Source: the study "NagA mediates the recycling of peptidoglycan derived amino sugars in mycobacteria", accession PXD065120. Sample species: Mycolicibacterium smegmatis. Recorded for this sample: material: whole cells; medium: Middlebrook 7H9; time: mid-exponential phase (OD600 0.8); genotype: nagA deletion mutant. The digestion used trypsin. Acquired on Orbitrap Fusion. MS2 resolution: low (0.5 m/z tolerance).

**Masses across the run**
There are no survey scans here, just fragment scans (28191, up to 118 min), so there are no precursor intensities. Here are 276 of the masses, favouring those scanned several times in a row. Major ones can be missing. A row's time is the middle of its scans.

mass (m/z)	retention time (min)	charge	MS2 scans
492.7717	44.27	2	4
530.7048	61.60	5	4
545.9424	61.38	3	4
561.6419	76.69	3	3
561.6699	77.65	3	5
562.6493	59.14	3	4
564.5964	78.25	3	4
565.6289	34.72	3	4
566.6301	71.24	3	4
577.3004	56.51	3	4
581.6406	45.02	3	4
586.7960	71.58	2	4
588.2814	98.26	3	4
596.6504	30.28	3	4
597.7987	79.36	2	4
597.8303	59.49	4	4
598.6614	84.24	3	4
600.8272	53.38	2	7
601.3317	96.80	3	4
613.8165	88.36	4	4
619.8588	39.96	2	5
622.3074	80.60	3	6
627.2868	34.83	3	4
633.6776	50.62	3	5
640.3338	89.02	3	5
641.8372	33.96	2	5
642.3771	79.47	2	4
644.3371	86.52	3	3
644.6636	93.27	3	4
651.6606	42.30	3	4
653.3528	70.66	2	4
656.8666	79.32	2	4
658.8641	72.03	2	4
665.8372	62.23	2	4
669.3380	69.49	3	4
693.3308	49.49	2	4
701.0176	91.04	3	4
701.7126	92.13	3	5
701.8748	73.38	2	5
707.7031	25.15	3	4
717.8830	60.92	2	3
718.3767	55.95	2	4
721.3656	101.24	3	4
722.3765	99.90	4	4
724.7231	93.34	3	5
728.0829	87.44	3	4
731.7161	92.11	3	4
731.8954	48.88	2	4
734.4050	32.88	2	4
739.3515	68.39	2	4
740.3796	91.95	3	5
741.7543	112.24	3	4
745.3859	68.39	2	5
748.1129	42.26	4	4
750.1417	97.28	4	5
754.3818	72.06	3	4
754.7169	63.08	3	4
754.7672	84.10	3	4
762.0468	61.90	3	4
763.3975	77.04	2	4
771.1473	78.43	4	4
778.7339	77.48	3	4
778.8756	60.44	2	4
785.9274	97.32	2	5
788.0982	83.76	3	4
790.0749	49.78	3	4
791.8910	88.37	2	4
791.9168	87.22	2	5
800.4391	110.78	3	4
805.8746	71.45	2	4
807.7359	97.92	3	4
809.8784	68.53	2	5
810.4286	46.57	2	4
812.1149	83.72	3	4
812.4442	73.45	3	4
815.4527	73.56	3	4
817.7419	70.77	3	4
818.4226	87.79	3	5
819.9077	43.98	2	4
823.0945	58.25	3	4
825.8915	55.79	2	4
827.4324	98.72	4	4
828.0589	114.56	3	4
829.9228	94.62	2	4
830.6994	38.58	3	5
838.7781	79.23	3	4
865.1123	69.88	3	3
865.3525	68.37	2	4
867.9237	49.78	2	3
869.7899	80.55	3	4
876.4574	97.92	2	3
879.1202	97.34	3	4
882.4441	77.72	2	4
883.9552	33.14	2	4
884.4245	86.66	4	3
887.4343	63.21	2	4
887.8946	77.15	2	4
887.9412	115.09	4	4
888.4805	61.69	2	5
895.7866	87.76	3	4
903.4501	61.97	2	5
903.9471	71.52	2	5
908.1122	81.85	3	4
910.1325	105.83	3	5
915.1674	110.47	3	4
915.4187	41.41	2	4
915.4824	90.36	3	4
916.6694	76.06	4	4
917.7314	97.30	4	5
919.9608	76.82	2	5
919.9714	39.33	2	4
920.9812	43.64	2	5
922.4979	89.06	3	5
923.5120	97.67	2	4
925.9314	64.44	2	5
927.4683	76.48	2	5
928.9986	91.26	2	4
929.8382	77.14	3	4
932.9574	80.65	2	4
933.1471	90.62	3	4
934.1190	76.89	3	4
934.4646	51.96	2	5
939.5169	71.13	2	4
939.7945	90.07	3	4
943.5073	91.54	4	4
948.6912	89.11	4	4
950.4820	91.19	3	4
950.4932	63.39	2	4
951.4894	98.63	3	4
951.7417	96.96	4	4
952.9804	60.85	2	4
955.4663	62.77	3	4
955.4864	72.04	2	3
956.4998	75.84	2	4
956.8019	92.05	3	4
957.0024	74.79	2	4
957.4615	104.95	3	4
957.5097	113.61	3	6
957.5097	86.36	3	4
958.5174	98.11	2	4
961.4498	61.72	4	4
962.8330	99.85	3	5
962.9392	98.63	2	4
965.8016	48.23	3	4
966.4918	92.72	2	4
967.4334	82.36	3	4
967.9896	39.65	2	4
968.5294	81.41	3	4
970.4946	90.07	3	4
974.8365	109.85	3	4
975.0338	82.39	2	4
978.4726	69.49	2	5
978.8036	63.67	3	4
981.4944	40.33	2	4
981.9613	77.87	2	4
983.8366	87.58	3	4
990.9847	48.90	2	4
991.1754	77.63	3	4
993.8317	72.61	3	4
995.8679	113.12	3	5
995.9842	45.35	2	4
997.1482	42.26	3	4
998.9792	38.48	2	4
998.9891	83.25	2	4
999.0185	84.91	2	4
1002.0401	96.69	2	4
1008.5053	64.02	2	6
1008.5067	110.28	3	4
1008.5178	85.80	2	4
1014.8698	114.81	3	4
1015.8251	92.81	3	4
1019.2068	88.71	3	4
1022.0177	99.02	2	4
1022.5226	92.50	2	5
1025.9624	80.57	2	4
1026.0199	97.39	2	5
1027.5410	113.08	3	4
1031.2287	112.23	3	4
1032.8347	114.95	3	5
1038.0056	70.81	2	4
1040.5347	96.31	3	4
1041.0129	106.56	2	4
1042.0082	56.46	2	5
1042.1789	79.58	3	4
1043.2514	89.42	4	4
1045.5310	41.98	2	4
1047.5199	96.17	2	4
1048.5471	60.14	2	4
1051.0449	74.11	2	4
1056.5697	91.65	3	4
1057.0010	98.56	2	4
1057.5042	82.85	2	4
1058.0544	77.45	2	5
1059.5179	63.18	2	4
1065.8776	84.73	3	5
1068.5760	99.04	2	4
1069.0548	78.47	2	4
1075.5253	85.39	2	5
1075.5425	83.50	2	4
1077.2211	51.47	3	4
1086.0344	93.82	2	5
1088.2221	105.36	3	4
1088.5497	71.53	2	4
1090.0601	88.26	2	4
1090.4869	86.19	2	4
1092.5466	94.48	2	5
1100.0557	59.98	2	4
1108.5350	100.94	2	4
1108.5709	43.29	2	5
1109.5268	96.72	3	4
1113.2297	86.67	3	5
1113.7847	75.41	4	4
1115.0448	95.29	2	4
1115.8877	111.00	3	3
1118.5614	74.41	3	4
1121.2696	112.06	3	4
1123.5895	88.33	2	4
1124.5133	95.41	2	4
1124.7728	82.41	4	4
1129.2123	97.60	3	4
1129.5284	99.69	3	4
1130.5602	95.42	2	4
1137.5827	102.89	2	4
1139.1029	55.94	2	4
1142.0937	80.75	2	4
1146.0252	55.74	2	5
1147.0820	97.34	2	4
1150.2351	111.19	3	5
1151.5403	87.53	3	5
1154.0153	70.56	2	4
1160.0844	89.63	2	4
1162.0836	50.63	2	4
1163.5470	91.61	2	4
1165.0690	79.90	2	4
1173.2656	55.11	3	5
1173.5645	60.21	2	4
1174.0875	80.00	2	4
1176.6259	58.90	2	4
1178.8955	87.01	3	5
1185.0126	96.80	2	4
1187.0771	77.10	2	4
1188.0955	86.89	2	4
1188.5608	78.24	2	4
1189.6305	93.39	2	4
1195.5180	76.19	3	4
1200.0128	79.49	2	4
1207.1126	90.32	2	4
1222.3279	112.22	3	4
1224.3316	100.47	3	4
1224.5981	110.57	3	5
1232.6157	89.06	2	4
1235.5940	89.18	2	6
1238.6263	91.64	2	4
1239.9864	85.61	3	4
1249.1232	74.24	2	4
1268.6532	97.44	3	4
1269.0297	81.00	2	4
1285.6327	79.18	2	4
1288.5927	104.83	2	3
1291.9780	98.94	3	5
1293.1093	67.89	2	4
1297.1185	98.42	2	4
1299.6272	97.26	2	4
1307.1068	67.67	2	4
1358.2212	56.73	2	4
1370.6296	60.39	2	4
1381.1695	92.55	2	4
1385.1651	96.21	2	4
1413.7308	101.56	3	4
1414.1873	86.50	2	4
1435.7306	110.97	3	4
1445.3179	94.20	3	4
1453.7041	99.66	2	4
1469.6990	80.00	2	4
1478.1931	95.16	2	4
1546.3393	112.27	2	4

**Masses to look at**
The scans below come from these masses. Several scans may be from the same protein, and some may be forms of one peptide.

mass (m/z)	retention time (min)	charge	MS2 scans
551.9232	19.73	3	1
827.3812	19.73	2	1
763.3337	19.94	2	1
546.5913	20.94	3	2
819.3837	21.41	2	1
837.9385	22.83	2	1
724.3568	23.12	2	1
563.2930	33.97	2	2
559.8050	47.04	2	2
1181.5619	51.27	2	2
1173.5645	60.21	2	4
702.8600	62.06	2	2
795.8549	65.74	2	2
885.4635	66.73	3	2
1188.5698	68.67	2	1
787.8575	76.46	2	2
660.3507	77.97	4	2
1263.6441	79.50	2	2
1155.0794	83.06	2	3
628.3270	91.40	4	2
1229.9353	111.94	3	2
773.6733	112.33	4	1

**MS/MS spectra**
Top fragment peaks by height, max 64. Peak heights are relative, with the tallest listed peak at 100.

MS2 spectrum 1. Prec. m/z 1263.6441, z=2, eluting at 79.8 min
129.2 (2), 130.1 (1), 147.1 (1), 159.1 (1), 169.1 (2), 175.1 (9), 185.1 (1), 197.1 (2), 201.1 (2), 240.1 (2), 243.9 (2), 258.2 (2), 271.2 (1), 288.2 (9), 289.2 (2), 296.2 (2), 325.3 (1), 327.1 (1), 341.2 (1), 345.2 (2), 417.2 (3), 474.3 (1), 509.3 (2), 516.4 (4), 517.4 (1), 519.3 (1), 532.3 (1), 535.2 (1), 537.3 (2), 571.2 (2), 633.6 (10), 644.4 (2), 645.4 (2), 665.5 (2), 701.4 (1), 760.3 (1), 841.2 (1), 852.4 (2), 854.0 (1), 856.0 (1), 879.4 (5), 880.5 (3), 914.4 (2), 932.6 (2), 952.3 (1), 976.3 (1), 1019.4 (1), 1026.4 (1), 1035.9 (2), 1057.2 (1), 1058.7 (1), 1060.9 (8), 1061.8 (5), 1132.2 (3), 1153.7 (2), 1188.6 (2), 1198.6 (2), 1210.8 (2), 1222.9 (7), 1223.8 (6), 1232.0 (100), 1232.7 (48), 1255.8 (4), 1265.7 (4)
Potential peptides:
1) LSGM(ox)PVVFWLDTERPHEVELR [99%]
Fragment annotation:
m/z 175.1: y1 +R
m/z 288.2: y2 +L
m/z 417.2: y3 +E
m/z 516.4: y4 +V
m/z 645.4: y5 +E
m/z 879.4: y7 +PH
m/z 1265.7: y10 +TER
m/z 633.6: y10 2+
m/z 201.1: b2 +LS
m/z 517.4: y4 13C
m/z 880.5: y7 13C

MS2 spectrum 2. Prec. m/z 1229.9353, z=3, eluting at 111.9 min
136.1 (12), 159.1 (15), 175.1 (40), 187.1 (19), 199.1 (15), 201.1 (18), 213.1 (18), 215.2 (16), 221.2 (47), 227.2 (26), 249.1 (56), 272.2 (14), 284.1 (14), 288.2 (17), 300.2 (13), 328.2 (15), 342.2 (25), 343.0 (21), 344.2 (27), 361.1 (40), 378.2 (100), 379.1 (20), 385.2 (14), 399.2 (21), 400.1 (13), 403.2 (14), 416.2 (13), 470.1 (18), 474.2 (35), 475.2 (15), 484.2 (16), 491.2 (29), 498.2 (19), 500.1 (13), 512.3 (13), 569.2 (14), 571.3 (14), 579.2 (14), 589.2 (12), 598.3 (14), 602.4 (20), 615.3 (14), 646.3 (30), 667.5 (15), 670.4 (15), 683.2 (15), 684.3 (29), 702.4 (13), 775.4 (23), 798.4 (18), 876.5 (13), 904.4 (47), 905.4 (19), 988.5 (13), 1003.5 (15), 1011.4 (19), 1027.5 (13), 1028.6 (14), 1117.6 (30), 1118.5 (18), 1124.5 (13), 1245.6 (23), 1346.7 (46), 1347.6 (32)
Potential peptides:
1) TFEIPEDGVADIVDIDTGEVLLTQNVEEGDIWR [90%]
Fragment annotation:
m/z 175.1: y1 +R
m/z 361.1: y2 +W
m/z 474.2: y3 +I
m/z 589.2: y4 +D
m/z 646.3: y5 +G
m/z 775.4: y6 +E
m/z 904.4: y7 +E
m/z 1003.5: y8 +V
m/z 1117.6: y9 +N
m/z 1245.6: y10 +Q
m/z 1346.7: y11 +T
m/z 249.1: b2 +TF
m/z 378.2: b3 +E
m/z 491.2: b4 +I
m/z 988.5: b9
m/z 221.2: a2
m/z 571.3: y4-H2O or b5-NH3
m/z 159.1: W immonium
m/z 379.1: b3 13C
m/z 475.2: y3 13C
m/z 905.4: y7 13C
m/z 1118.5: y9 13C
m/z 1347.6: y11 13C

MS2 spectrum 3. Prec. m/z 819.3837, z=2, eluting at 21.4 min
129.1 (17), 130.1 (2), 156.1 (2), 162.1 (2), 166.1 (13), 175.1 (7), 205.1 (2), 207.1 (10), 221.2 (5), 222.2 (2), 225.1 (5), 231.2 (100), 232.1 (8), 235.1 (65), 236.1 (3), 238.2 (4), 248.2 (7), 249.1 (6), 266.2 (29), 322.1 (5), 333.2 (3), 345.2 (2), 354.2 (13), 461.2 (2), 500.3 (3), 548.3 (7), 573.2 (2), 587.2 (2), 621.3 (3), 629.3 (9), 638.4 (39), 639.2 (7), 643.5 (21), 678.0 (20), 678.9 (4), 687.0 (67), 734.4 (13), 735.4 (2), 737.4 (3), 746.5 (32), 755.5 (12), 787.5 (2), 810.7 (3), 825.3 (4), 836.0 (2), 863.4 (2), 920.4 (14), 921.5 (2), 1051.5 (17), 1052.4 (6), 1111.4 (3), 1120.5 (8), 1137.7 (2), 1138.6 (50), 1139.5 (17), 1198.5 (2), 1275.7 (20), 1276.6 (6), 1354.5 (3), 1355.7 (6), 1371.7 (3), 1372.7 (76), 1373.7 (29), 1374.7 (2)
Potential peptides:
1) KHPHSMGEWSQASR [99%]
Fragment annotation:
m/z 175.1: y1 +R
m/z 333.2: y3 +AS
m/z 461.2: y4 +Q
m/z 548.3: y5 +S
m/z 734.4: y6 +W
m/z 863.4: y7 +E
m/z 920.4: y8 +G
m/z 1051.5: y9 +M
m/z 1138.6: y10 +S
m/z 1275.7: y11 +H
m/z 638.4: y11 2+
m/z 1372.7: y12 +P
m/z 687.0: y12 2+
m/z 755.5: y13 2+ +H
m/z 266.2: b2 +KH
m/z 500.3: b4 +PH
m/z 587.2: b5 +S
m/z 1120.5: y10-H2O
m/z 629.3: y11-H2O 2+
m/z 1355.7: y12-NH3
m/z 678.0: y12-H2O 2+
m/z 746.5: y13-H2O 2+
m/z 248.2: b2-H2O
m/z 345.2: b3-H2O
m/z 238.2: a2
m/z 735.4: y6 13C
m/z 921.5: y8 13C
m/z 1052.4: y9 13C
m/z 1139.5: y10 13C
m/z 1276.6: y11 13C
m/z 1373.7: y12 13C

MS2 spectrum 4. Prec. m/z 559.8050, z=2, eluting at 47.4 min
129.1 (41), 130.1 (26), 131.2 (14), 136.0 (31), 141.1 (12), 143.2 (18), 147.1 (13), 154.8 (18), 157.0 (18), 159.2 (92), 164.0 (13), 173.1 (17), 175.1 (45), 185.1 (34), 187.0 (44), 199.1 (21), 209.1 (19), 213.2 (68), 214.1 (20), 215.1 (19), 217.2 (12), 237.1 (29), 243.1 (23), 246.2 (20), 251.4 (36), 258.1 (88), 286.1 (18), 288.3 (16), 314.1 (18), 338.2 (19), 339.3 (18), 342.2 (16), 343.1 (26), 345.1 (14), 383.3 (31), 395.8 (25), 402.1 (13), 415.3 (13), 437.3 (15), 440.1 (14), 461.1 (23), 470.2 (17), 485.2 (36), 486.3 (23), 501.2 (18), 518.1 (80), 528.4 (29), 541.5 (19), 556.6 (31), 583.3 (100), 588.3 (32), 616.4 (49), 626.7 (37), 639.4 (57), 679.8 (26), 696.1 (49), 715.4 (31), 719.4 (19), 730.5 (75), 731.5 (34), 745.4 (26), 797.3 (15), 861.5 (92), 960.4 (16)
Potential peptides:
1) TGVMFSLHVK [99%]
Fragment annotation:
m/z 147.1: y1 +K
m/z 246.2: y2 +V
m/z 383.3: y3 +H
m/z 583.3: y5 +SL
m/z 730.5: y6 +F
m/z 861.5: y7 +M
m/z 960.4: y8 +V
m/z 159.2: b2 +TG
m/z 258.1: b3 +V
m/z 129.1: y1-H2O
m/z 141.1: b2-H2O
m/z 731.5: y6 13C

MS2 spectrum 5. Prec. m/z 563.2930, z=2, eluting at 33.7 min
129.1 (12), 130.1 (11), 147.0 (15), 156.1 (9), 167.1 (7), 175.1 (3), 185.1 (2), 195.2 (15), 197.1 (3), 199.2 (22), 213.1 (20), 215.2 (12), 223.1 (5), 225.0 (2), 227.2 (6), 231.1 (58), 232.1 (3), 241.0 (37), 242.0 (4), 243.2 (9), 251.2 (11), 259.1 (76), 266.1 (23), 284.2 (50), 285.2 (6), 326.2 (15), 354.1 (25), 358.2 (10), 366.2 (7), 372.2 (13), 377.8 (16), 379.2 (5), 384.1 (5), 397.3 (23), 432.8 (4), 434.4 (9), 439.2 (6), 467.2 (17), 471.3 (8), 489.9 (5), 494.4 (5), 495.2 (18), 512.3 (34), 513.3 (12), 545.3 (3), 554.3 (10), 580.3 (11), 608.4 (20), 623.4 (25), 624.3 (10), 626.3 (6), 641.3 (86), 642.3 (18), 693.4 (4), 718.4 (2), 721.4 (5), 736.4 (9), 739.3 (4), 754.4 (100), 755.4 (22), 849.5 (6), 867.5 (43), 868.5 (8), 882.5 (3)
Potential peptides:
1) EEIIEDLHK [99%]
Fragment annotation:
m/z 147.0: y1 +K
m/z 284.2: y2 +H
m/z 397.3: y3 +L
m/z 512.3: y4 +D
m/z 641.3: y5 +E
m/z 754.4: y6 +I
m/z 377.8: y6 2+
m/z 867.5: y7 +I
m/z 434.4: y7 2+
m/z 259.1: b2 +EE
m/z 372.2: b3 +I
m/z 129.1: y1-H2O
m/z 266.1: y2-H2O
m/z 379.2: y3-H2O
m/z 494.4: y4-H2O
m/z 623.4: y5-H2O
m/z 736.4: y6-H2O
m/z 849.5: y7-H2O
m/z 241.0: b2-H2O
m/z 354.1: b3-H2O
m/z 467.2: b4-H2O
m/z 231.1: a2
m/z 554.3: parent-H2O 2+
m/z 513.3: y4 13C
m/z 642.3: y5 13C
m/z 755.4: y6 13C
m/z 868.5: y7 13C

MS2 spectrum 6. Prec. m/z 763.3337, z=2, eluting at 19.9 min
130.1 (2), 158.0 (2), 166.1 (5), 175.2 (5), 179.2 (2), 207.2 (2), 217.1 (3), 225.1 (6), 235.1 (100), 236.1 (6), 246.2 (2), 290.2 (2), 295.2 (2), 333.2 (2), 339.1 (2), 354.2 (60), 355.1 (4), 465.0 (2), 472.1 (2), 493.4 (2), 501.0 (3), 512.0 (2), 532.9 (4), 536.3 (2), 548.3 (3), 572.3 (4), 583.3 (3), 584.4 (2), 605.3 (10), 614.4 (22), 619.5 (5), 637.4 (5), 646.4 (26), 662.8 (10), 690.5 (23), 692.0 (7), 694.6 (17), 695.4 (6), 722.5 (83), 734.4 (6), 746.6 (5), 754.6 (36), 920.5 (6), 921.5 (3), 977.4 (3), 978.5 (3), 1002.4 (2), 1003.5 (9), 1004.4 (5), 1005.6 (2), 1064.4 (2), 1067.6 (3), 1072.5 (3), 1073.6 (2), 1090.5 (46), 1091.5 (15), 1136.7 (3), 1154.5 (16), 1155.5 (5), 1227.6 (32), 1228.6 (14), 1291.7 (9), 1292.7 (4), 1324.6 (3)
Against scan 3, this peptide measures about 112.10 Da lighter. Recurring here: that scan's y1, y3, y5, y6 and y8.
Potential peptides:
1) HPHSM(ox)GEWSQASR [99%]
Fragment annotation:
m/z 175.2: y1 +R
m/z 333.2: y3 +AS
m/z 548.3: y5 +SQ
m/z 734.4: y6 +W
m/z 920.5: y8 +GE
m/z 1067.6: y9 +M(ox)
m/z 1154.5: y10 +S
m/z 1291.7: y11 +H
m/z 646.4: y11 2+
m/z 694.6: y12 2+ +P
m/z 235.1: b2 +HP
m/z 978.5: b8
m/z 158.0: y1-NH3
m/z 217.1: b2-H2O
m/z 354.2: b3-H2O
m/z 207.2: a2
m/z 754.6: parent-H2O 2+
m/z 355.1: b3-H2O 13C
m/z 921.5: y8 13C
m/z 1155.5: y10 13C
m/z 1292.7: y11 13C

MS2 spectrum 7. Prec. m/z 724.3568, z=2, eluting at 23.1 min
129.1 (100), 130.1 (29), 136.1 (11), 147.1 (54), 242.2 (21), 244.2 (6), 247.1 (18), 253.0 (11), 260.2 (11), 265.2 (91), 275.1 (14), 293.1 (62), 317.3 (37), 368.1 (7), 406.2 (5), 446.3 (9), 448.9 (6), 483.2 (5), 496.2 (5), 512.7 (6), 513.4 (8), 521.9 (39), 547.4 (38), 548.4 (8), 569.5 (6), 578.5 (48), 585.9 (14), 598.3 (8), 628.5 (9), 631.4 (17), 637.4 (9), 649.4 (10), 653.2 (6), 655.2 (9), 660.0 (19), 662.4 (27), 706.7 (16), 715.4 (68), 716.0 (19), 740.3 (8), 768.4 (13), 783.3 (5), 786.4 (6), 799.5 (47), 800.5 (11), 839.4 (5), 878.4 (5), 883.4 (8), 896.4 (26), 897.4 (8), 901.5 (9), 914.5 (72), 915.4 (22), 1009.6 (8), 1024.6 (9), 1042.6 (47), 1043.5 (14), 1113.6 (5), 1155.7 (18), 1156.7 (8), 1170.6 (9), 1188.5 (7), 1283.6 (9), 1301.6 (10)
Potential peptides:
1) EYLKDHDTEGLK [99%]
Fragment annotation:
m/z 147.1: y1 +K
m/z 260.2: y2 +L
m/z 317.3: y3 +G
m/z 446.3: y4 +E
m/z 547.4: y5 +T
m/z 662.4: y6 +D
m/z 799.5: y7 +H
m/z 914.5: y8 +D
m/z 1042.6: y9 +K
m/z 521.9: y9 2+
m/z 1155.7: y10 +L
m/z 578.5: y10 2+
m/z 660.0: y11 2+ +Y
m/z 293.1: b2 +EY
m/z 406.2: b3 +L
m/z 649.4: b5 +KD
m/z 786.4: b6 +H
m/z 901.5: b7 +D
m/z 1188.5: b10 +TEG
m/z 1301.6: b11 +L
m/z 129.1: y1-H2O
m/z 242.2: y2-H2O
m/z 896.4: y8-H2O
m/z 448.9: y8-H2O 2+
m/z 1024.6: y9-H2O
m/z 569.5: y10-H2O 2+
m/z 275.1: b2-H2O
m/z 631.4: b5-H2O
m/z 768.4: b6-H2O
m/z 883.4: b7-H2O
m/z 1113.6: b9-H2O
m/z 1170.6: b10-H2O
m/z 1283.6: b11-H2O
m/z 265.2: a2
m/z 715.4: parent-H2O 2+
m/z 136.1: Y immonium
m/z 548.4: y5 13C
m/z 800.5: y7 13C
m/z 915.4: y8 13C
m/z 1043.5: y9 13C
m/z 1156.7: y10 13C

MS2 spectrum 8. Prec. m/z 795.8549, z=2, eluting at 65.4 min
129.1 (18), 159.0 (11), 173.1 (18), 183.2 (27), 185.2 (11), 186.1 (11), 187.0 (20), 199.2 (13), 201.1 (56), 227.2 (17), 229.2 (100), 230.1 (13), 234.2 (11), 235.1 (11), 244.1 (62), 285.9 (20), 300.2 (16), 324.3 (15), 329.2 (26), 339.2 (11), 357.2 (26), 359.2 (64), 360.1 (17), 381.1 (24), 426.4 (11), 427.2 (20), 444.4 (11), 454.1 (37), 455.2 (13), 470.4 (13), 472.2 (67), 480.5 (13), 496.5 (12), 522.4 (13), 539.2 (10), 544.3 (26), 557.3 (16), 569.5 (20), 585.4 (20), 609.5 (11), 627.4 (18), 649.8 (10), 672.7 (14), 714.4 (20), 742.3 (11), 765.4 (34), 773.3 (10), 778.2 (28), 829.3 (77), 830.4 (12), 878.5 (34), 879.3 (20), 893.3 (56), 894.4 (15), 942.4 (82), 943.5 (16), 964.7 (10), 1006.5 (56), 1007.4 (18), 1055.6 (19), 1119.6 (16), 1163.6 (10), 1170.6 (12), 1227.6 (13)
Potential peptides:
1) LDAGDIIDSM(ox)YM(ox)SK [99%]
Fragment annotation:
m/z 234.2: y2 +SK
m/z 381.1: y3 +M(ox)
m/z 544.3: y4 +Y
m/z 778.2: y6 +SM(ox)
m/z 893.3: y7 +D
m/z 1006.5: y8 +I
m/z 1119.6: y9 +I
m/z 229.2: b2 +LD
m/z 300.2: b3 +A
m/z 357.2: b4 +G
m/z 472.2: b5 +D
m/z 585.4: b6 +I
m/z 129.1: y1-H2O
m/z 339.2: b4-H2O
m/z 201.1: a2
m/z 329.2: a4
m/z 557.3: a6
m/z 894.4: y7 13C
m/z 1007.4: y8 13C

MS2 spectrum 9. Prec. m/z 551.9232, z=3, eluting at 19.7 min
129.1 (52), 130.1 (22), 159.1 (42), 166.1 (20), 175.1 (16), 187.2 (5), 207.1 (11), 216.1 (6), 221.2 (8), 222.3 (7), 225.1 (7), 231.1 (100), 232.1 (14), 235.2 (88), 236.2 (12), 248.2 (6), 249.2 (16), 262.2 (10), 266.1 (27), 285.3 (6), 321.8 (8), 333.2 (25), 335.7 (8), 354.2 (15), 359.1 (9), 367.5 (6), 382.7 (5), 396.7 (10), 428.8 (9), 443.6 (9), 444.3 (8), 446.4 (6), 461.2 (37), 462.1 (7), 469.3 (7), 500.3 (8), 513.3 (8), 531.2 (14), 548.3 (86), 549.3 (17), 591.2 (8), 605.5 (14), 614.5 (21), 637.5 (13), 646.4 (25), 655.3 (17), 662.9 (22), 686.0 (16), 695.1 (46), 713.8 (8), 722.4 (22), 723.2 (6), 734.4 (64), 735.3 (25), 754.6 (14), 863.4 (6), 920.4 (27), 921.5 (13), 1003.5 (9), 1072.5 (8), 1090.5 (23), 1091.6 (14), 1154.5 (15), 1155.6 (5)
Compared with scan 3, the neutral mass is about 15.99 Da heavier. The peaks in common include that scan's b2, b4, y1, y3, y4, y5, y6 and y7. Moved by the same mass, divided by the ion's charge: scan 3's y10 to 1154.5, y11 2+ to 646.4, y12 2+ to 695.1.
Potential peptides:
1) KHPHSM(ox)GEWSQASR [99%]
Fragment annotation:
m/z 175.1: y1 +R
m/z 262.2: y2 +S
m/z 333.2: y3 +A
m/z 461.2: y4 +Q
m/z 231.1: y4 2+
m/z 548.3: y5 +S
m/z 734.4: y6 +W
m/z 863.4: y7 +E
m/z 1154.5: y10 +SM(ox)G
m/z 646.4: y11 2+ +H
m/z 695.1: y12 2+ +P
m/z 266.1: b2 +KH
m/z 500.3: b4 +PH
m/z 396.7: b7 2+ +SM(ox)G
m/z 444.3: y4-NH3
m/z 637.5: y11-H2O 2+
m/z 686.0: y12-H2O 2+
m/z 248.2: b2-H2O
m/z 249.2: b2-NH3
m/z 920.4: y8 or b8
m/z 159.1: W immonium
m/z 462.1: y4 13C
m/z 549.3: y5 13C
m/z 735.3: y6 13C
m/z 1155.6: y10 13C

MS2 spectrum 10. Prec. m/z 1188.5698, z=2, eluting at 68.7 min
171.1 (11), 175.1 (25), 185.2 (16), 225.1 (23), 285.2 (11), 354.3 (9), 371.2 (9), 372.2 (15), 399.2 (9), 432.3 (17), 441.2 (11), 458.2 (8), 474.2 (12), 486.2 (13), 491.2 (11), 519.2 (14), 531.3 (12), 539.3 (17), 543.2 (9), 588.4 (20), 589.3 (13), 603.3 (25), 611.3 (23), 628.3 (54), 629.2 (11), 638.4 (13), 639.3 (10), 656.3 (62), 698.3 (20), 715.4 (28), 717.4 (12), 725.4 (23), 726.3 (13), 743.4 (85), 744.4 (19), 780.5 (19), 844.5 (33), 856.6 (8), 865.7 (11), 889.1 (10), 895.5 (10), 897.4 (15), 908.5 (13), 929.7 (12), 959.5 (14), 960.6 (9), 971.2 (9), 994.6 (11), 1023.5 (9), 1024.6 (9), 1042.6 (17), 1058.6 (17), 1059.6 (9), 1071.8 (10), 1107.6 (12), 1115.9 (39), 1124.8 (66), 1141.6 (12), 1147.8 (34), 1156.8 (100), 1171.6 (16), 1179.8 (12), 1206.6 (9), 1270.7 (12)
Potential peptides:
1) GISNFHSPSDVIVDASM(ox)PAM(ox)IR [99%]
Fragment annotation:
m/z 175.1: y1 +R
m/z 603.3: y5
m/z 908.5: y8 +ASM(ox)
m/z 1023.5: y9 +D
m/z 929.7: y17 2+
m/z 171.1: b2 +GI
m/z 372.2: b4 +SN
m/z 519.2: b5 +F
m/z 656.3: b6 +H
m/z 743.4: b7 +S
m/z 1042.6: b10 +PSD
m/z 1141.6: b11 +V
m/z 354.3: b4-H2O
m/z 638.4: b6-H2O
m/z 725.4: b7-H2O
m/z 491.2: a5
m/z 715.4: a7
m/z 628.3: b12 2+ or a6
m/z 1179.8: parent-H2O 2+
m/z 744.4: b7 13C

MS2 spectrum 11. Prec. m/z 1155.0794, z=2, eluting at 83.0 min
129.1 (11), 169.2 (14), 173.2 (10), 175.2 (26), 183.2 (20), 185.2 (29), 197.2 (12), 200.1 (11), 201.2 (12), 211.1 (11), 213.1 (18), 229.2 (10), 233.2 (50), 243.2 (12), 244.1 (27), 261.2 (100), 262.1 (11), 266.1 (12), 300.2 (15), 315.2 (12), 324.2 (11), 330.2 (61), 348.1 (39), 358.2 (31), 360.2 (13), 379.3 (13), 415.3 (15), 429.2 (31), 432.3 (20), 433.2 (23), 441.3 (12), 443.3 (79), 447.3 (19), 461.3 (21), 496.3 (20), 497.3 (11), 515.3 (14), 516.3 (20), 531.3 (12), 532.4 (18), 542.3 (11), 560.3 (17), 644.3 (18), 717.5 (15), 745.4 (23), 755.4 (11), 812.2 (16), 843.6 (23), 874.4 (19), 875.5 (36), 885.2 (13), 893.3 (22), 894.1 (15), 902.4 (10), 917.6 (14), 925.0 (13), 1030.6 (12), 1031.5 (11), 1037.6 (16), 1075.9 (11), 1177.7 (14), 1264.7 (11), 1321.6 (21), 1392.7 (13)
Potential peptides:
1) M(ox)LSIVPLM(ox)AGGGLYETGAGGSAPK [99%]
Fragment annotation:
m/z 244.1: y2 +PK
m/z 315.2: y3 +A
m/z 516.3: y6 +GGS
m/z 644.3: y8 +GA
m/z 745.4: y9 +T
m/z 874.4: y10 +E
m/z 1037.6: y11 +Y
m/z 1264.7: y14 +GGL
m/z 1321.6: y15 +G
m/z 1392.7: y16 +A
m/z 875.5: y19 2+ +PLM(ox)
m/z 925.0: y20 2+ +V
m/z 261.2: b2 +M(ox)L
m/z 348.1: b3 +S
m/z 461.3: b4 +I
m/z 560.3: b5 +V
m/z 917.6: b8 +PLM(ox)
m/z 129.1: y1-H2O
m/z 441.3: y5-H2O
m/z 243.2: b2-H2O
m/z 330.2: b3-H2O
m/z 443.3: b4-H2O
m/z 542.3: b5-H2O
m/z 233.2: a2
m/z 433.2: a4
m/z 532.4: a5

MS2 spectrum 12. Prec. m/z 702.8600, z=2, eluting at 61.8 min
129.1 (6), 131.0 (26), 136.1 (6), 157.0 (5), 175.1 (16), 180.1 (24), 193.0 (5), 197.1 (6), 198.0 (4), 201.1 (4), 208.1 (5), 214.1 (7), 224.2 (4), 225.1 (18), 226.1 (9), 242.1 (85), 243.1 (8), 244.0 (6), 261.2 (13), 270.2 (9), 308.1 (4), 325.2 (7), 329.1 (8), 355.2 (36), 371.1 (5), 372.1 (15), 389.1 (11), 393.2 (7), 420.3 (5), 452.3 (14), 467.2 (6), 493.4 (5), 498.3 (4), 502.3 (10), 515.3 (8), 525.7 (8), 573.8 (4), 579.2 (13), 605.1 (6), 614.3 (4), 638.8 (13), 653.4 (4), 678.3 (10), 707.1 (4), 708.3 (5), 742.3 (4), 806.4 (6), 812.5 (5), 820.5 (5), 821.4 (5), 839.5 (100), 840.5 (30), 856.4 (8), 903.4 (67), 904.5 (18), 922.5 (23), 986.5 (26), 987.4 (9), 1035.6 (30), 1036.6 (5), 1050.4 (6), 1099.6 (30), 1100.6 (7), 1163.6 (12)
Potential peptides:
1) IQIM(ox)PQVWAM(ox)R [99%]
Fragment annotation:
m/z 175.1: y1 +R
m/z 393.2: y3 +AM(ox)
m/z 579.2: y4 +W
m/z 678.3: y5 +V
m/z 806.4: y6 +Q
m/z 903.4: y7 +P
m/z 452.3: y7 2+
m/z 1050.4: y8 +M(ox)
m/z 525.7: y8 2+
m/z 1163.6: y9 +I
m/z 242.1: b2 +IQ
m/z 355.2: b3 +I
m/z 502.3: b4 +M(ox)
m/z 157.0: y1-H2O
m/z 224.2: b2-H2O
m/z 225.1: b2-NH3
m/z 214.1: a2
m/z 904.5: y7 13C

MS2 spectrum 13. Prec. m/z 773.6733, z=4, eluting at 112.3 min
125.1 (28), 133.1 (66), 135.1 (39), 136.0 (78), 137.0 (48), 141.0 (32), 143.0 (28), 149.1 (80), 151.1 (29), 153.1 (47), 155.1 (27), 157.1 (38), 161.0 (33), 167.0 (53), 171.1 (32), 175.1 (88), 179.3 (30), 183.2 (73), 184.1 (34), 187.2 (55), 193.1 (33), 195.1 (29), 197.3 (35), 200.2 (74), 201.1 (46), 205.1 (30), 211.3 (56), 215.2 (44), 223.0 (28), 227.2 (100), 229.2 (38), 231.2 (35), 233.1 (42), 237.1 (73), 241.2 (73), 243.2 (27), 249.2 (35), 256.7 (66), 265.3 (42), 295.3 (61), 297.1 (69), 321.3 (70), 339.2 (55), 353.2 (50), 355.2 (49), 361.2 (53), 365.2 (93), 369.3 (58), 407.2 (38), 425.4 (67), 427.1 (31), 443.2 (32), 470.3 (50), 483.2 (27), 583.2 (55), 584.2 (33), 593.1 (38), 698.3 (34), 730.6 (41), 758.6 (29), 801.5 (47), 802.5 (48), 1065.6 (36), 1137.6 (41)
Potential peptides:
1) SAQQPTIIYTLTDEAPLLATYAFLPVVR [90%]
Fragment annotation:
m/z 175.1: y1 +R
m/z 470.3: y4 +PVV
m/z 583.2: y5 +L
m/z 730.6: y6 +F
m/z 801.5: y7 +A
m/z 483.2: y8 2+ +Y
m/z 1065.6: y9 +T
m/z 157.1: y1-H2O
m/z 355.2: y3-H2O
m/z 136.0: Y immonium

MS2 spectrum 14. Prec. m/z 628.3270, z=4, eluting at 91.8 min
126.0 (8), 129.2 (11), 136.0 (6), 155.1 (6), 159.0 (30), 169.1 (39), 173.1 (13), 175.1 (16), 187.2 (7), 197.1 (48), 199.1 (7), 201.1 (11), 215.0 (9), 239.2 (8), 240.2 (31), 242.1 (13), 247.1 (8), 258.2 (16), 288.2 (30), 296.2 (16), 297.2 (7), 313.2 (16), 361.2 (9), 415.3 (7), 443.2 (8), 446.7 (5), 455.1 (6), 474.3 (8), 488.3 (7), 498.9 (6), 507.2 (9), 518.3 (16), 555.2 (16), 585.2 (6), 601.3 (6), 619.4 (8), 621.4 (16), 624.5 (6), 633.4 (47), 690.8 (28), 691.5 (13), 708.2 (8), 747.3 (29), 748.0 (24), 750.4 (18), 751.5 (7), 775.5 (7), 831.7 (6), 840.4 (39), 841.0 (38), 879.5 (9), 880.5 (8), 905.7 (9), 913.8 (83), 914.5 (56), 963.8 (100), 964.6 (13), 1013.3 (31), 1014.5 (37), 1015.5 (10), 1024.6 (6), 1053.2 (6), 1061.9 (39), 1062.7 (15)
Compared with scan 1, the neutral mass is about 15.99 Da lighter. The peaks in common include scan 1's b2, y1, y2, y7 and y10 2+.
Potential peptides:
1) LSGMPVVFWLDTERPHEVELR [99%]
Fragment annotation:
m/z 175.1: y1 +R
m/z 288.2: y2 +L
m/z 879.5: y7
m/z 518.3: y8 2+ +R
m/z 633.4: y10 2+ +TE
m/z 690.8: y11 2+ +D
m/z 747.3: y12 2+ +L
m/z 498.9: y12 3+
m/z 840.4: y13 2+ +W
m/z 913.8: y14 2+ +F
m/z 963.8: y15 2+ +V
m/z 1013.3: y16 2+ +V
m/z 1061.9: y17 2+ +P
m/z 708.2: y17 3+
m/z 201.1: b2 +LS
m/z 258.2: b3 +G
m/z 585.2: b6 +MPV
m/z 240.2: b3-H2O
m/z 173.1: a2
m/z 361.2: a4
m/z 159.0: W immonium

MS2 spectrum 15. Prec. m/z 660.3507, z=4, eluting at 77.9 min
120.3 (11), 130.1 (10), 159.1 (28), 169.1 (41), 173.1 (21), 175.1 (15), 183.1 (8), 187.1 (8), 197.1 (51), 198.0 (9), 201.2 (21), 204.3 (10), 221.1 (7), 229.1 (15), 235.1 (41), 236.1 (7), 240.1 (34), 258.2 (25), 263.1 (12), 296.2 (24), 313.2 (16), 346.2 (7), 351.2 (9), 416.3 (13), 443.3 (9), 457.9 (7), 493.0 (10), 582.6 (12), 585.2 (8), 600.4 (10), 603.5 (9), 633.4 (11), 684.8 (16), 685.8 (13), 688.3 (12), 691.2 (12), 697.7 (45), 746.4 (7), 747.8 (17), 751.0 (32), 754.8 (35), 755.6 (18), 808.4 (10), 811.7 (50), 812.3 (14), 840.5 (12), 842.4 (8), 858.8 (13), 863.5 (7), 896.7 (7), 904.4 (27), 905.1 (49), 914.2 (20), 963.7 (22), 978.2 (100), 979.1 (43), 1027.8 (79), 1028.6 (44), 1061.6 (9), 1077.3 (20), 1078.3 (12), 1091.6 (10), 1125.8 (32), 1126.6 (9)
Relative to scan 14, the neutral mass is about 128.09 Da heavier. The peaks in common include that scan's b2, b3 and b6. Moved by the same mass, divided by the ion's charge: scan 14's y2 to 416.3 (y3 here), y8 2+ to 582.6 (y9 2+ here), y10 2+ to 697.7 (y11 2+ here), y11 2+ to 754.8 (y12 2+ here), y12 2+ to 811.7 (y13 2+ here).
Potential peptides:
1) LSGMPVVFWLDTERPHEVELRK [99%]
Fragment annotation:
m/z 416.3: y3 +LRK
m/z 582.6: y9 2+
m/z 697.7: y11 2+ +TE
m/z 754.8: y12 2+ +D
m/z 811.7: y13 2+ +L
m/z 904.4: y14 2+ +W
m/z 603.5: y14 3+
m/z 978.2: y15 2+ +F
m/z 1027.8: y16 2+ +V
m/z 1077.3: y17 2+ +V
m/z 1125.8: y18 2+ +P
m/z 751.0: y18 3+
m/z 201.2: b2 +LS
m/z 258.2: b3 +G
m/z 585.2: b6 +MPV
m/z 183.1: b2-H2O
m/z 240.1: b3-H2O
m/z 173.1: a2
m/z 120.3: F immonium
m/z 159.1: W immonium

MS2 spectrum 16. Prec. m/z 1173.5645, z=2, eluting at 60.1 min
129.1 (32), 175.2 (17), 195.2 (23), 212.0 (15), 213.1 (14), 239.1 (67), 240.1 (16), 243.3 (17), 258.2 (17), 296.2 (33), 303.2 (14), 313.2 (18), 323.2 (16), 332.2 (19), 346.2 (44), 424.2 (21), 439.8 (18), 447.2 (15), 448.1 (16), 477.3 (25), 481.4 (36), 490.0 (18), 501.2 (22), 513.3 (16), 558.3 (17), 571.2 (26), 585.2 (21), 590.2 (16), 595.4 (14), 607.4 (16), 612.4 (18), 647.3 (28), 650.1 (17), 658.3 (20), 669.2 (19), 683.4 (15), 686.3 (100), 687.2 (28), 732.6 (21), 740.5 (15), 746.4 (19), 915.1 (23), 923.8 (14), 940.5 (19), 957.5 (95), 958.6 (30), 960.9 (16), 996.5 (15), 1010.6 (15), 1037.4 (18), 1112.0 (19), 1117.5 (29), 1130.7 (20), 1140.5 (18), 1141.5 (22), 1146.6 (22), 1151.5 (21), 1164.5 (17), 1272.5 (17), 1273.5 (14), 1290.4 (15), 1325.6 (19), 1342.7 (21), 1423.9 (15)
Potential peptides:
1) THGQFDPTTM(ox)GTVPNVGLMAQK [99%]
Fragment annotation:
m/z 346.2: y3 +AQK
m/z 477.3: y4 +M
m/z 590.2: y5 +L
m/z 647.3: y6 +G
m/z 746.4: y7 +V
m/z 957.5: y9 +PN
m/z 239.1: b2 +TH
m/z 296.2: b3 +G
m/z 424.2: b4 +Q
m/z 571.2: b5 +F
m/z 686.3: b6 +D
m/z 595.4: b11 2+
m/z 1290.4: b12 +T
m/z 129.1: y1-H2O
m/z 258.2: y2-NH3
m/z 940.5: y9-NH3
m/z 669.2: b6-NH3
m/z 1272.5: b12-H2O
m/z 658.3: a6
m/z 1164.5: parent-H2O 2+
m/z 687.2: b6 13C
m/z 958.6: y9 13C

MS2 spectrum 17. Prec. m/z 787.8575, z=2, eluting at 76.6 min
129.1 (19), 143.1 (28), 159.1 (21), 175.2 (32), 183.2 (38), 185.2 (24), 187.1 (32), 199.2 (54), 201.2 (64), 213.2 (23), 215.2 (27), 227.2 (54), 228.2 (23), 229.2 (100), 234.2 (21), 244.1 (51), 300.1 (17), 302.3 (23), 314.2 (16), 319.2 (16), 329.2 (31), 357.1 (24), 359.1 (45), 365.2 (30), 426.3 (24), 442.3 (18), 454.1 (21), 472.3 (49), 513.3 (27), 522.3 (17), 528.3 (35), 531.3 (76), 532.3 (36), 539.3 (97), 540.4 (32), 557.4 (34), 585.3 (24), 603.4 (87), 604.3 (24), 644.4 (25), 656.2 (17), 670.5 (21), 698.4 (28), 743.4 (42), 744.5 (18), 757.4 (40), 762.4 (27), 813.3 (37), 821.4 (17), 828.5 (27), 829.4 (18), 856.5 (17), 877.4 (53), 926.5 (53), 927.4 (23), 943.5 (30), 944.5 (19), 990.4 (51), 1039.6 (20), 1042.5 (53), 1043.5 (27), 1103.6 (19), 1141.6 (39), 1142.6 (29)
Against scan 8, this peptide measures about 15.99 Da lighter. Recurring here: that scan's b2, b3, b4, b5, b6 and y2. Shifted by that mass: that scan's y3 to 365.2, y4 to 528.3, y6 to 762.4, y7 to 877.4, y8 to 990.4.
Potential peptides:
1) LDAGDIIDSM(ox)YMSK [98%]
Fragment annotation:
m/z 234.2: y2 +SK
m/z 365.2: y3 +M
m/z 528.3: y4 +Y
m/z 762.4: y6 +SM(ox)
m/z 877.4: y7 +D
m/z 990.4: y8 +I
m/z 1103.6: y9 +I
m/z 229.2: b2 +LD
m/z 300.1: b3 +A
m/z 357.1: b4 +G
m/z 472.3: b5 +D
m/z 585.3: b6 +I
m/z 698.4: b7 +I
m/z 813.3: b8 +D
m/z 129.1: y1-H2O
m/z 454.1: b5-H2O
m/z 201.2: a2
m/z 329.2: a4

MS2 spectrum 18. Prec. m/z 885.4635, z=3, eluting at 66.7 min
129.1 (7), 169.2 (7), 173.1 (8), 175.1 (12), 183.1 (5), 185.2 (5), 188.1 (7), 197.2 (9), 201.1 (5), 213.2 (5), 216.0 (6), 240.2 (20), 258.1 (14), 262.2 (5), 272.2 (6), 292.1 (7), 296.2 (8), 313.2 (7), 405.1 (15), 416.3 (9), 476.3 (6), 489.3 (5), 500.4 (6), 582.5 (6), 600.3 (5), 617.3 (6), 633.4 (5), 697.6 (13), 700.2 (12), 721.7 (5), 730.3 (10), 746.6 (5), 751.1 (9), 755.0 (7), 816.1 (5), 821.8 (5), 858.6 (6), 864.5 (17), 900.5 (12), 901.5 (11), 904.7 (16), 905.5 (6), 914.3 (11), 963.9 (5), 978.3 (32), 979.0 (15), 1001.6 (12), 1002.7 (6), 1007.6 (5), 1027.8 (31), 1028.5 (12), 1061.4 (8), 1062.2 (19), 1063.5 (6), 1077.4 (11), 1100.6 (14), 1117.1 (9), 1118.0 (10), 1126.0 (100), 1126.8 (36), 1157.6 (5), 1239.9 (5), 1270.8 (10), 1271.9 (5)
Against scan 15, the neutral mass is about 15.99 Da heavier. Shared peaks include scan 15's y11 2+, y12 2+, y14 2+, y15 2+, y16 2+, y17 2+, y18 2+ and y18 3+.
Potential peptides:
1) LSGM(ox)PVVFWLDTERPHEVELRK [99%]
Fragment annotation:
m/z 416.3: y3 +LRK
m/z 1007.6: y8
m/z 582.5: y9 2+ +R
m/z 697.6: y11 2+ +TE
m/z 755.0: y12 2+ +D
m/z 904.7: y14 2+ +WL
m/z 978.3: y15 2+ +F
m/z 1027.8: y16 2+ +V
m/z 1077.4: y17 2+ +V
m/z 1126.0: y18 2+ +P
m/z 751.1: y18 3+
m/z 201.1: b2 +LS
m/z 258.1: b3 +G
m/z 405.1: b4 +M(ox)
m/z 700.2: b7 +PVV
m/z 129.1: y1-H2O
m/z 183.1: b2-H2O
m/z 240.2: b3-H2O
m/z 173.1: a2
m/z 1117.1: y18-NH3 2+ or y18-H2O 2+

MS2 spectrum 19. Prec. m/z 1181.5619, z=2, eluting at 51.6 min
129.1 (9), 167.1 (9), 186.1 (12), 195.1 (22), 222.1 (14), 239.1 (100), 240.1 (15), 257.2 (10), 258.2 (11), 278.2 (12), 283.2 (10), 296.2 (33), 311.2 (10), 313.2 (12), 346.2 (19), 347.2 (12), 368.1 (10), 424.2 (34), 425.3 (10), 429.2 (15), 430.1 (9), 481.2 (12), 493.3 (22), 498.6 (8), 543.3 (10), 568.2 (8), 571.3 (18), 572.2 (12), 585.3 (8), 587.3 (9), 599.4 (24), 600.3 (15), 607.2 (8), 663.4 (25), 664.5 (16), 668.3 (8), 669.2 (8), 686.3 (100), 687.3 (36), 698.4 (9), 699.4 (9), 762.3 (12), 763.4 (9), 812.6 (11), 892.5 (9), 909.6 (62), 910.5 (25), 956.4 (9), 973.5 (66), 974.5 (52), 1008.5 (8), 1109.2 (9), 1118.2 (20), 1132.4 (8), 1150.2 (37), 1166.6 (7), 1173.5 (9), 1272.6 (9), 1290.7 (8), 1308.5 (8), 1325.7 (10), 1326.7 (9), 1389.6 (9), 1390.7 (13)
Compared with scan 16, this peptide measures about 15.99 Da heavier. Recurring here: that scan's b2, b3, b4, b5, b6, b12 and y3. Shifted by that mass: that scan's y4 to 493.3, y6 to 663.4, y7 to 762.3, y9 to 973.5.
Potential peptides:
1) THGQFDPTTM(ox)GTVPNVGLM(ox)AQK [99%]
Fragment annotation:
m/z 346.2: y3 +AQK
m/z 493.3: y4 +M(ox)
m/z 663.4: y6 +GL
m/z 762.3: y7 +V
m/z 973.5: y9 +PN
m/z 239.1: b2 +TH
m/z 296.2: b3 +G
m/z 424.2: b4 +Q
m/z 571.3: b5 +F
m/z 686.3: b6 +D
m/z 1132.4: b10
m/z 1290.7: b12 +GT
m/z 1389.6: b13 +V
m/z 129.1: y1-H2O
m/z 257.2: y2-H2O
m/z 258.2: y2-NH3
m/z 278.2: b3-H2O
m/z 668.3: b6-H2O
m/z 1272.6: b12-H2O
m/z 543.3: a5
m/z 425.3: b4 13C
m/z 687.3: b6 13C
m/z 974.5: y9 13C

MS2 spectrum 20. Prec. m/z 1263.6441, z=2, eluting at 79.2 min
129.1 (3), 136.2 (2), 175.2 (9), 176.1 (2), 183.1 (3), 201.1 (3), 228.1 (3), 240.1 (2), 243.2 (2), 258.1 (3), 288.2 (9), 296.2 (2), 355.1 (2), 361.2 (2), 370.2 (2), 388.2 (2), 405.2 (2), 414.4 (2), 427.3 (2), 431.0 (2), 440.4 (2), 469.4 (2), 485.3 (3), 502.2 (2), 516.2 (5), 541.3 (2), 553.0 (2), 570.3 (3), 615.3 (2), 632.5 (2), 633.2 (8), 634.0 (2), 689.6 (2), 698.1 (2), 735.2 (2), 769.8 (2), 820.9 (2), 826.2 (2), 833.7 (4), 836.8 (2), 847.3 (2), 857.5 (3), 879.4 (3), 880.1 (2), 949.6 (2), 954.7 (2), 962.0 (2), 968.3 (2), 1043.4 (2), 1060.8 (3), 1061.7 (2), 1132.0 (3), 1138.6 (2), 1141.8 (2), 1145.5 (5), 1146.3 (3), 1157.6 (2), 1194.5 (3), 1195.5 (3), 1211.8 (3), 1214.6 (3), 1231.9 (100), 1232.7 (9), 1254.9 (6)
The same precursor as scan 1. Recurring here: scan 1's b2, y1, y2, y4, y7 and y10 2+.
Potential peptides:
1) LSGM(ox)PVVFWLDTERPHEVELR [99%]
Fragment annotation:
m/z 175.2: y1 +R
m/z 288.2: y2 +L
m/z 516.2: y4 +VE
m/z 879.4: y7 +PHE
m/z 633.2: y10 2+ +TER
m/z 201.1: b2 +LS
m/z 258.1: b3 +G
m/z 502.2: b5 +M(ox)P
m/z 847.3: b8 +VVF
m/z 183.1: b2-H2O
m/z 240.1: b3-H2O

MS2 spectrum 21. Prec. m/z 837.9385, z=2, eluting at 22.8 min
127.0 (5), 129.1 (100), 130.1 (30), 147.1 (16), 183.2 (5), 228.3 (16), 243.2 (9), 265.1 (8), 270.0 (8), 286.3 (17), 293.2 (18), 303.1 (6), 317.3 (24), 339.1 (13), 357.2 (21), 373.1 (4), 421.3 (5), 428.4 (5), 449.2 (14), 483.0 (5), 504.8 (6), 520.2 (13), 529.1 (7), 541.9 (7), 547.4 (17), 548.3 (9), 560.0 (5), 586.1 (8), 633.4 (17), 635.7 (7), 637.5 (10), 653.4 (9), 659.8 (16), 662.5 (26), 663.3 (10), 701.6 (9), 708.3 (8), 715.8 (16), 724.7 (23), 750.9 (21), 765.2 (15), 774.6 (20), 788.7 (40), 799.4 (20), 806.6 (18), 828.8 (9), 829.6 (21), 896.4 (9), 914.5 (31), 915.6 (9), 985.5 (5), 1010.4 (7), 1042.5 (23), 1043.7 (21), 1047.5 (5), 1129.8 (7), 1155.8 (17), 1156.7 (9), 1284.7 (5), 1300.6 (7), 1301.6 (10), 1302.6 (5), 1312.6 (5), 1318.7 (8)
Against scan 7, the neutral mass is about 227.16 Da heavier. Shared peaks include scan 7's y1, y3, y5, y6, y7, y8 and y9. Shifted by that mass: that scan's b2 to 520.2 (b4 here), b3 to 633.4 (b5 here).
Potential peptides:
1) VKEYLKDHDTEGLK [99%]
Fragment annotation:
m/z 147.1: y1 +K
m/z 317.3: y3 +GL
m/z 547.4: y5 +TE
m/z 662.5: y6 +D
m/z 799.4: y7 +H
m/z 914.5: y8 +D
m/z 1042.5: y9 +K
m/z 1318.7: y11 +YL
m/z 788.7: y13 2+ +KE
m/z 228.3: b2 +VK
m/z 357.2: b3 +E
m/z 520.2: b4 +Y
m/z 633.4: b5 +L
m/z 708.3: b12 2+
m/z 765.2: b13 2+ +L
m/z 129.1: y1-H2O
m/z 243.2: y2-NH3
m/z 428.4: y4-H2O
m/z 896.4: y8-H2O
m/z 1300.6: y11-H2O
m/z 985.5: a8
m/z 828.8: parent-H2O 2+
m/z 915.6: y8 13C

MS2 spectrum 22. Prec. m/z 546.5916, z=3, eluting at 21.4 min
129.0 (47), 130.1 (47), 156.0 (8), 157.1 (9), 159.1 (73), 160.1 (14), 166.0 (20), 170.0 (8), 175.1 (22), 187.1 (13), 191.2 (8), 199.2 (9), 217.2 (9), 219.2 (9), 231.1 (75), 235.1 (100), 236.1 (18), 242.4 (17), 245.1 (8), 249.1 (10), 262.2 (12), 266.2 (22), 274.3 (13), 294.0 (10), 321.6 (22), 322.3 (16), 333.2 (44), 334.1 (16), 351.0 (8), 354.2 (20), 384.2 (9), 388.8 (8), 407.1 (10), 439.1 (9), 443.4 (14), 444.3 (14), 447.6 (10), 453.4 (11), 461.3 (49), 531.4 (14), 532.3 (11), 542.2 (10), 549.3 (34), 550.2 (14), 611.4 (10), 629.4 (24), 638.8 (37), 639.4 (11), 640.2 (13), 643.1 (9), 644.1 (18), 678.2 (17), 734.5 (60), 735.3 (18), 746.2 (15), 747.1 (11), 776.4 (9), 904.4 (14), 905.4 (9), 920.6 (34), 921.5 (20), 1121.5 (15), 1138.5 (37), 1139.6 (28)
Same neutral mass as scan 3, at another charge and at about the same time. The peaks in common include that scan's b2, y1, y3, y4, y6, y8, y10 and y11 2+.
Potential peptides:
1) KHPHSMGEWSQASR [99%]
Fragment annotation:
m/z 175.1: y1 +R
m/z 262.2: y2 +S
m/z 333.2: y3 +A
m/z 461.3: y4 +Q
m/z 231.1: y4 2+
m/z 734.5: y6 +WS
m/z 920.6: y8 +GE
m/z 1138.5: y10 +SM
m/z 638.8: y11 2+ +H
m/z 266.2: b2 +KH
m/z 904.4: b8
m/z 157.1: y1-H2O
m/z 245.1: y2-NH3
m/z 1121.5: y10-NH3
m/z 629.4: y11-H2O 2+
m/z 249.1: b2-NH3
m/z 159.1: W immonium
m/z 735.3: y6 13C
m/z 905.4: b8 13C
m/z 921.5: y8 13C
m/z 1139.6: y10 13C

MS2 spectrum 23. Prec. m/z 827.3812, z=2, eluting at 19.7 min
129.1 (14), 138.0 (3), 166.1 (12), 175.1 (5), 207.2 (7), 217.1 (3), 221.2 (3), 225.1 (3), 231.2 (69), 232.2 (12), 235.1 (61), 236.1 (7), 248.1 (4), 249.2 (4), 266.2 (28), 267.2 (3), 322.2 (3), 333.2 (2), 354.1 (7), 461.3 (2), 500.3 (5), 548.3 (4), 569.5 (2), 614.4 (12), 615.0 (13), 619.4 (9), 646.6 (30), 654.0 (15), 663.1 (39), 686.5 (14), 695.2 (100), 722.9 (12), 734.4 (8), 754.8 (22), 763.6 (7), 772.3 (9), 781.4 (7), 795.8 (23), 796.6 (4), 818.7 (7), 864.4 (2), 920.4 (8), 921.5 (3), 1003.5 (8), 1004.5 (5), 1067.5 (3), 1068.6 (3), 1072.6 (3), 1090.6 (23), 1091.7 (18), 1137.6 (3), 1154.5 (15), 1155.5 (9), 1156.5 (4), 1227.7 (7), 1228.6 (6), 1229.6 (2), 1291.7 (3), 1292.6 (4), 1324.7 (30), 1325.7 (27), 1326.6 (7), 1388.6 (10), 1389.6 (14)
Same neutral mass as scan 9, in a different charge state and at about the same time. Shared peaks include that scan's b4, y1, y3, y4, y5, y10, y11 2+ and y12 2+.
Potential peptides:
1) KHPHSM(ox)GEWSQASR [99%]
Fragment annotation:
m/z 175.1: y1 +R
m/z 333.2: y3 +AS
m/z 461.3: y4 +Q
m/z 548.3: y5 +S
m/z 1067.5: y9
m/z 1154.5: y10 +S
m/z 1291.7: y11 +H
m/z 646.6: y11 2+
m/z 1388.6: y12 +P
m/z 695.2: y12 2+
m/z 266.2: b2 +KH
m/z 500.3: b4 +PH
m/z 1137.6: y10-NH3
m/z 248.1: b2-H2O
m/z 734.4: y6 or b6
m/z 1155.5: y10 13C

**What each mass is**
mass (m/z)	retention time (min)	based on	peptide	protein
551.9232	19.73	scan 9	KHPHSM(ox)GEWSQASR	Isocitrate dehydrogenase [NADP] (A0QSZ3)
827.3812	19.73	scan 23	KHPHSM(ox)GEWSQASR	Isocitrate dehydrogenase [NADP] (A0QSZ3)
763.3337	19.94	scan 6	HPHSM(ox)GEWSQASR	Isocitrate dehydrogenase [NADP] (A0QSZ3)
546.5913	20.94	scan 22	KHPHSMGEWSQASR	Isocitrate dehydrogenase [NADP] (A0QSZ3)
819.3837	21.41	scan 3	KHPHSMGEWSQASR	Isocitrate dehydrogenase [NADP] (A0QSZ3)
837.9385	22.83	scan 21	VKEYLKDHDTEGLK	Isocitrate dehydrogenase [NADP] (A0QSZ3)
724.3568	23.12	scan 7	EYLKDHDTEGLK	Isocitrate dehydrogenase [NADP] (A0QSZ3)
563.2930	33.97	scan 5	EEIIEDLHK	Isocitrate dehydrogenase [NADP] (A0QSZ3)
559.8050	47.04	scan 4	TGVMFSLHVK	Isocitrate dehydrogenase [NADP] (A0QSZ3)
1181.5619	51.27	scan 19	THGQFDPTTM(ox)GTVPNVGLM(ox)AQK	Isocitrate dehydrogenase [NADP] (A0QSZ3)
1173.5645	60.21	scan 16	THGQFDPTTM(ox)GTVPNVGLMAQK	Isocitrate dehydrogenase [NADP] (A0QSZ3)
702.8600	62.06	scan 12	IQIM(ox)PQVWAM(ox)R	Isocitrate dehydrogenase [NADP] (A0QSZ3)
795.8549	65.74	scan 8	LDAGDIIDSM(ox)YM(ox)SK	Isocitrate dehydrogenase [NADP] (A0QSZ3)
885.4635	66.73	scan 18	LSGM(ox)PVVFWLDTERPHEVELRK	Isocitrate dehydrogenase [NADP] (A0QSZ3)
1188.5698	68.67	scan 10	GISNFHSPSDVIVDASM(ox)PAM(ox)IR	Isocitrate dehydrogenase [NADP] (A0QSZ3)
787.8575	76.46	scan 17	LDAGDIIDSM(ox)YMSK	Isocitrate dehydrogenase [NADP] (A0QSZ3)
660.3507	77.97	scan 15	LSGMPVVFWLDTERPHEVELRK	Isocitrate dehydrogenase [NADP] (A0QSZ3)
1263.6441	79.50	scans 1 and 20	LSGM(ox)PVVFWLDTERPHEVELR	Isocitrate dehydrogenase [NADP] (A0QSZ3)
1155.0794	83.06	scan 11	M(ox)LSIVPLM(ox)AGGGLYETGAGGSAPK	Isocitrate dehydrogenase [NADP] (A0QSZ3)
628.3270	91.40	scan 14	LSGMPVVFWLDTERPHEVELR	Isocitrate dehydrogenase [NADP] (A0QSZ3)
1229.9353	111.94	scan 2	TFEIPEDGVADIVDIDTGEVLLTQNVEEGDIWR	Isocitrate dehydrogenase [NADP] (A0QSZ3)
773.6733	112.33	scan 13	SAQQPTIIYTLTDEAPLLATYAFLPVVR	Isocitrate dehydrogenase [NADP] (A0QSZ3)

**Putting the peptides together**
- Scans 1, 2, 3, 4, 5, 6, 7, 8, 9, 10, 11, 12, 13, 14, 15, 16, 17, 18, 19, 20, 21, 22 and 23: 15 peptides of Isocitrate dehydrogenase [NADP] (MSMEG_1654, A0QSZ3). These scans cover residues 2-29, 159-172, 218-231, 248-257, 315-323, 339-360, 397-418, 428-460, 482-503, 505-529 and 568-591 of its 743 residues.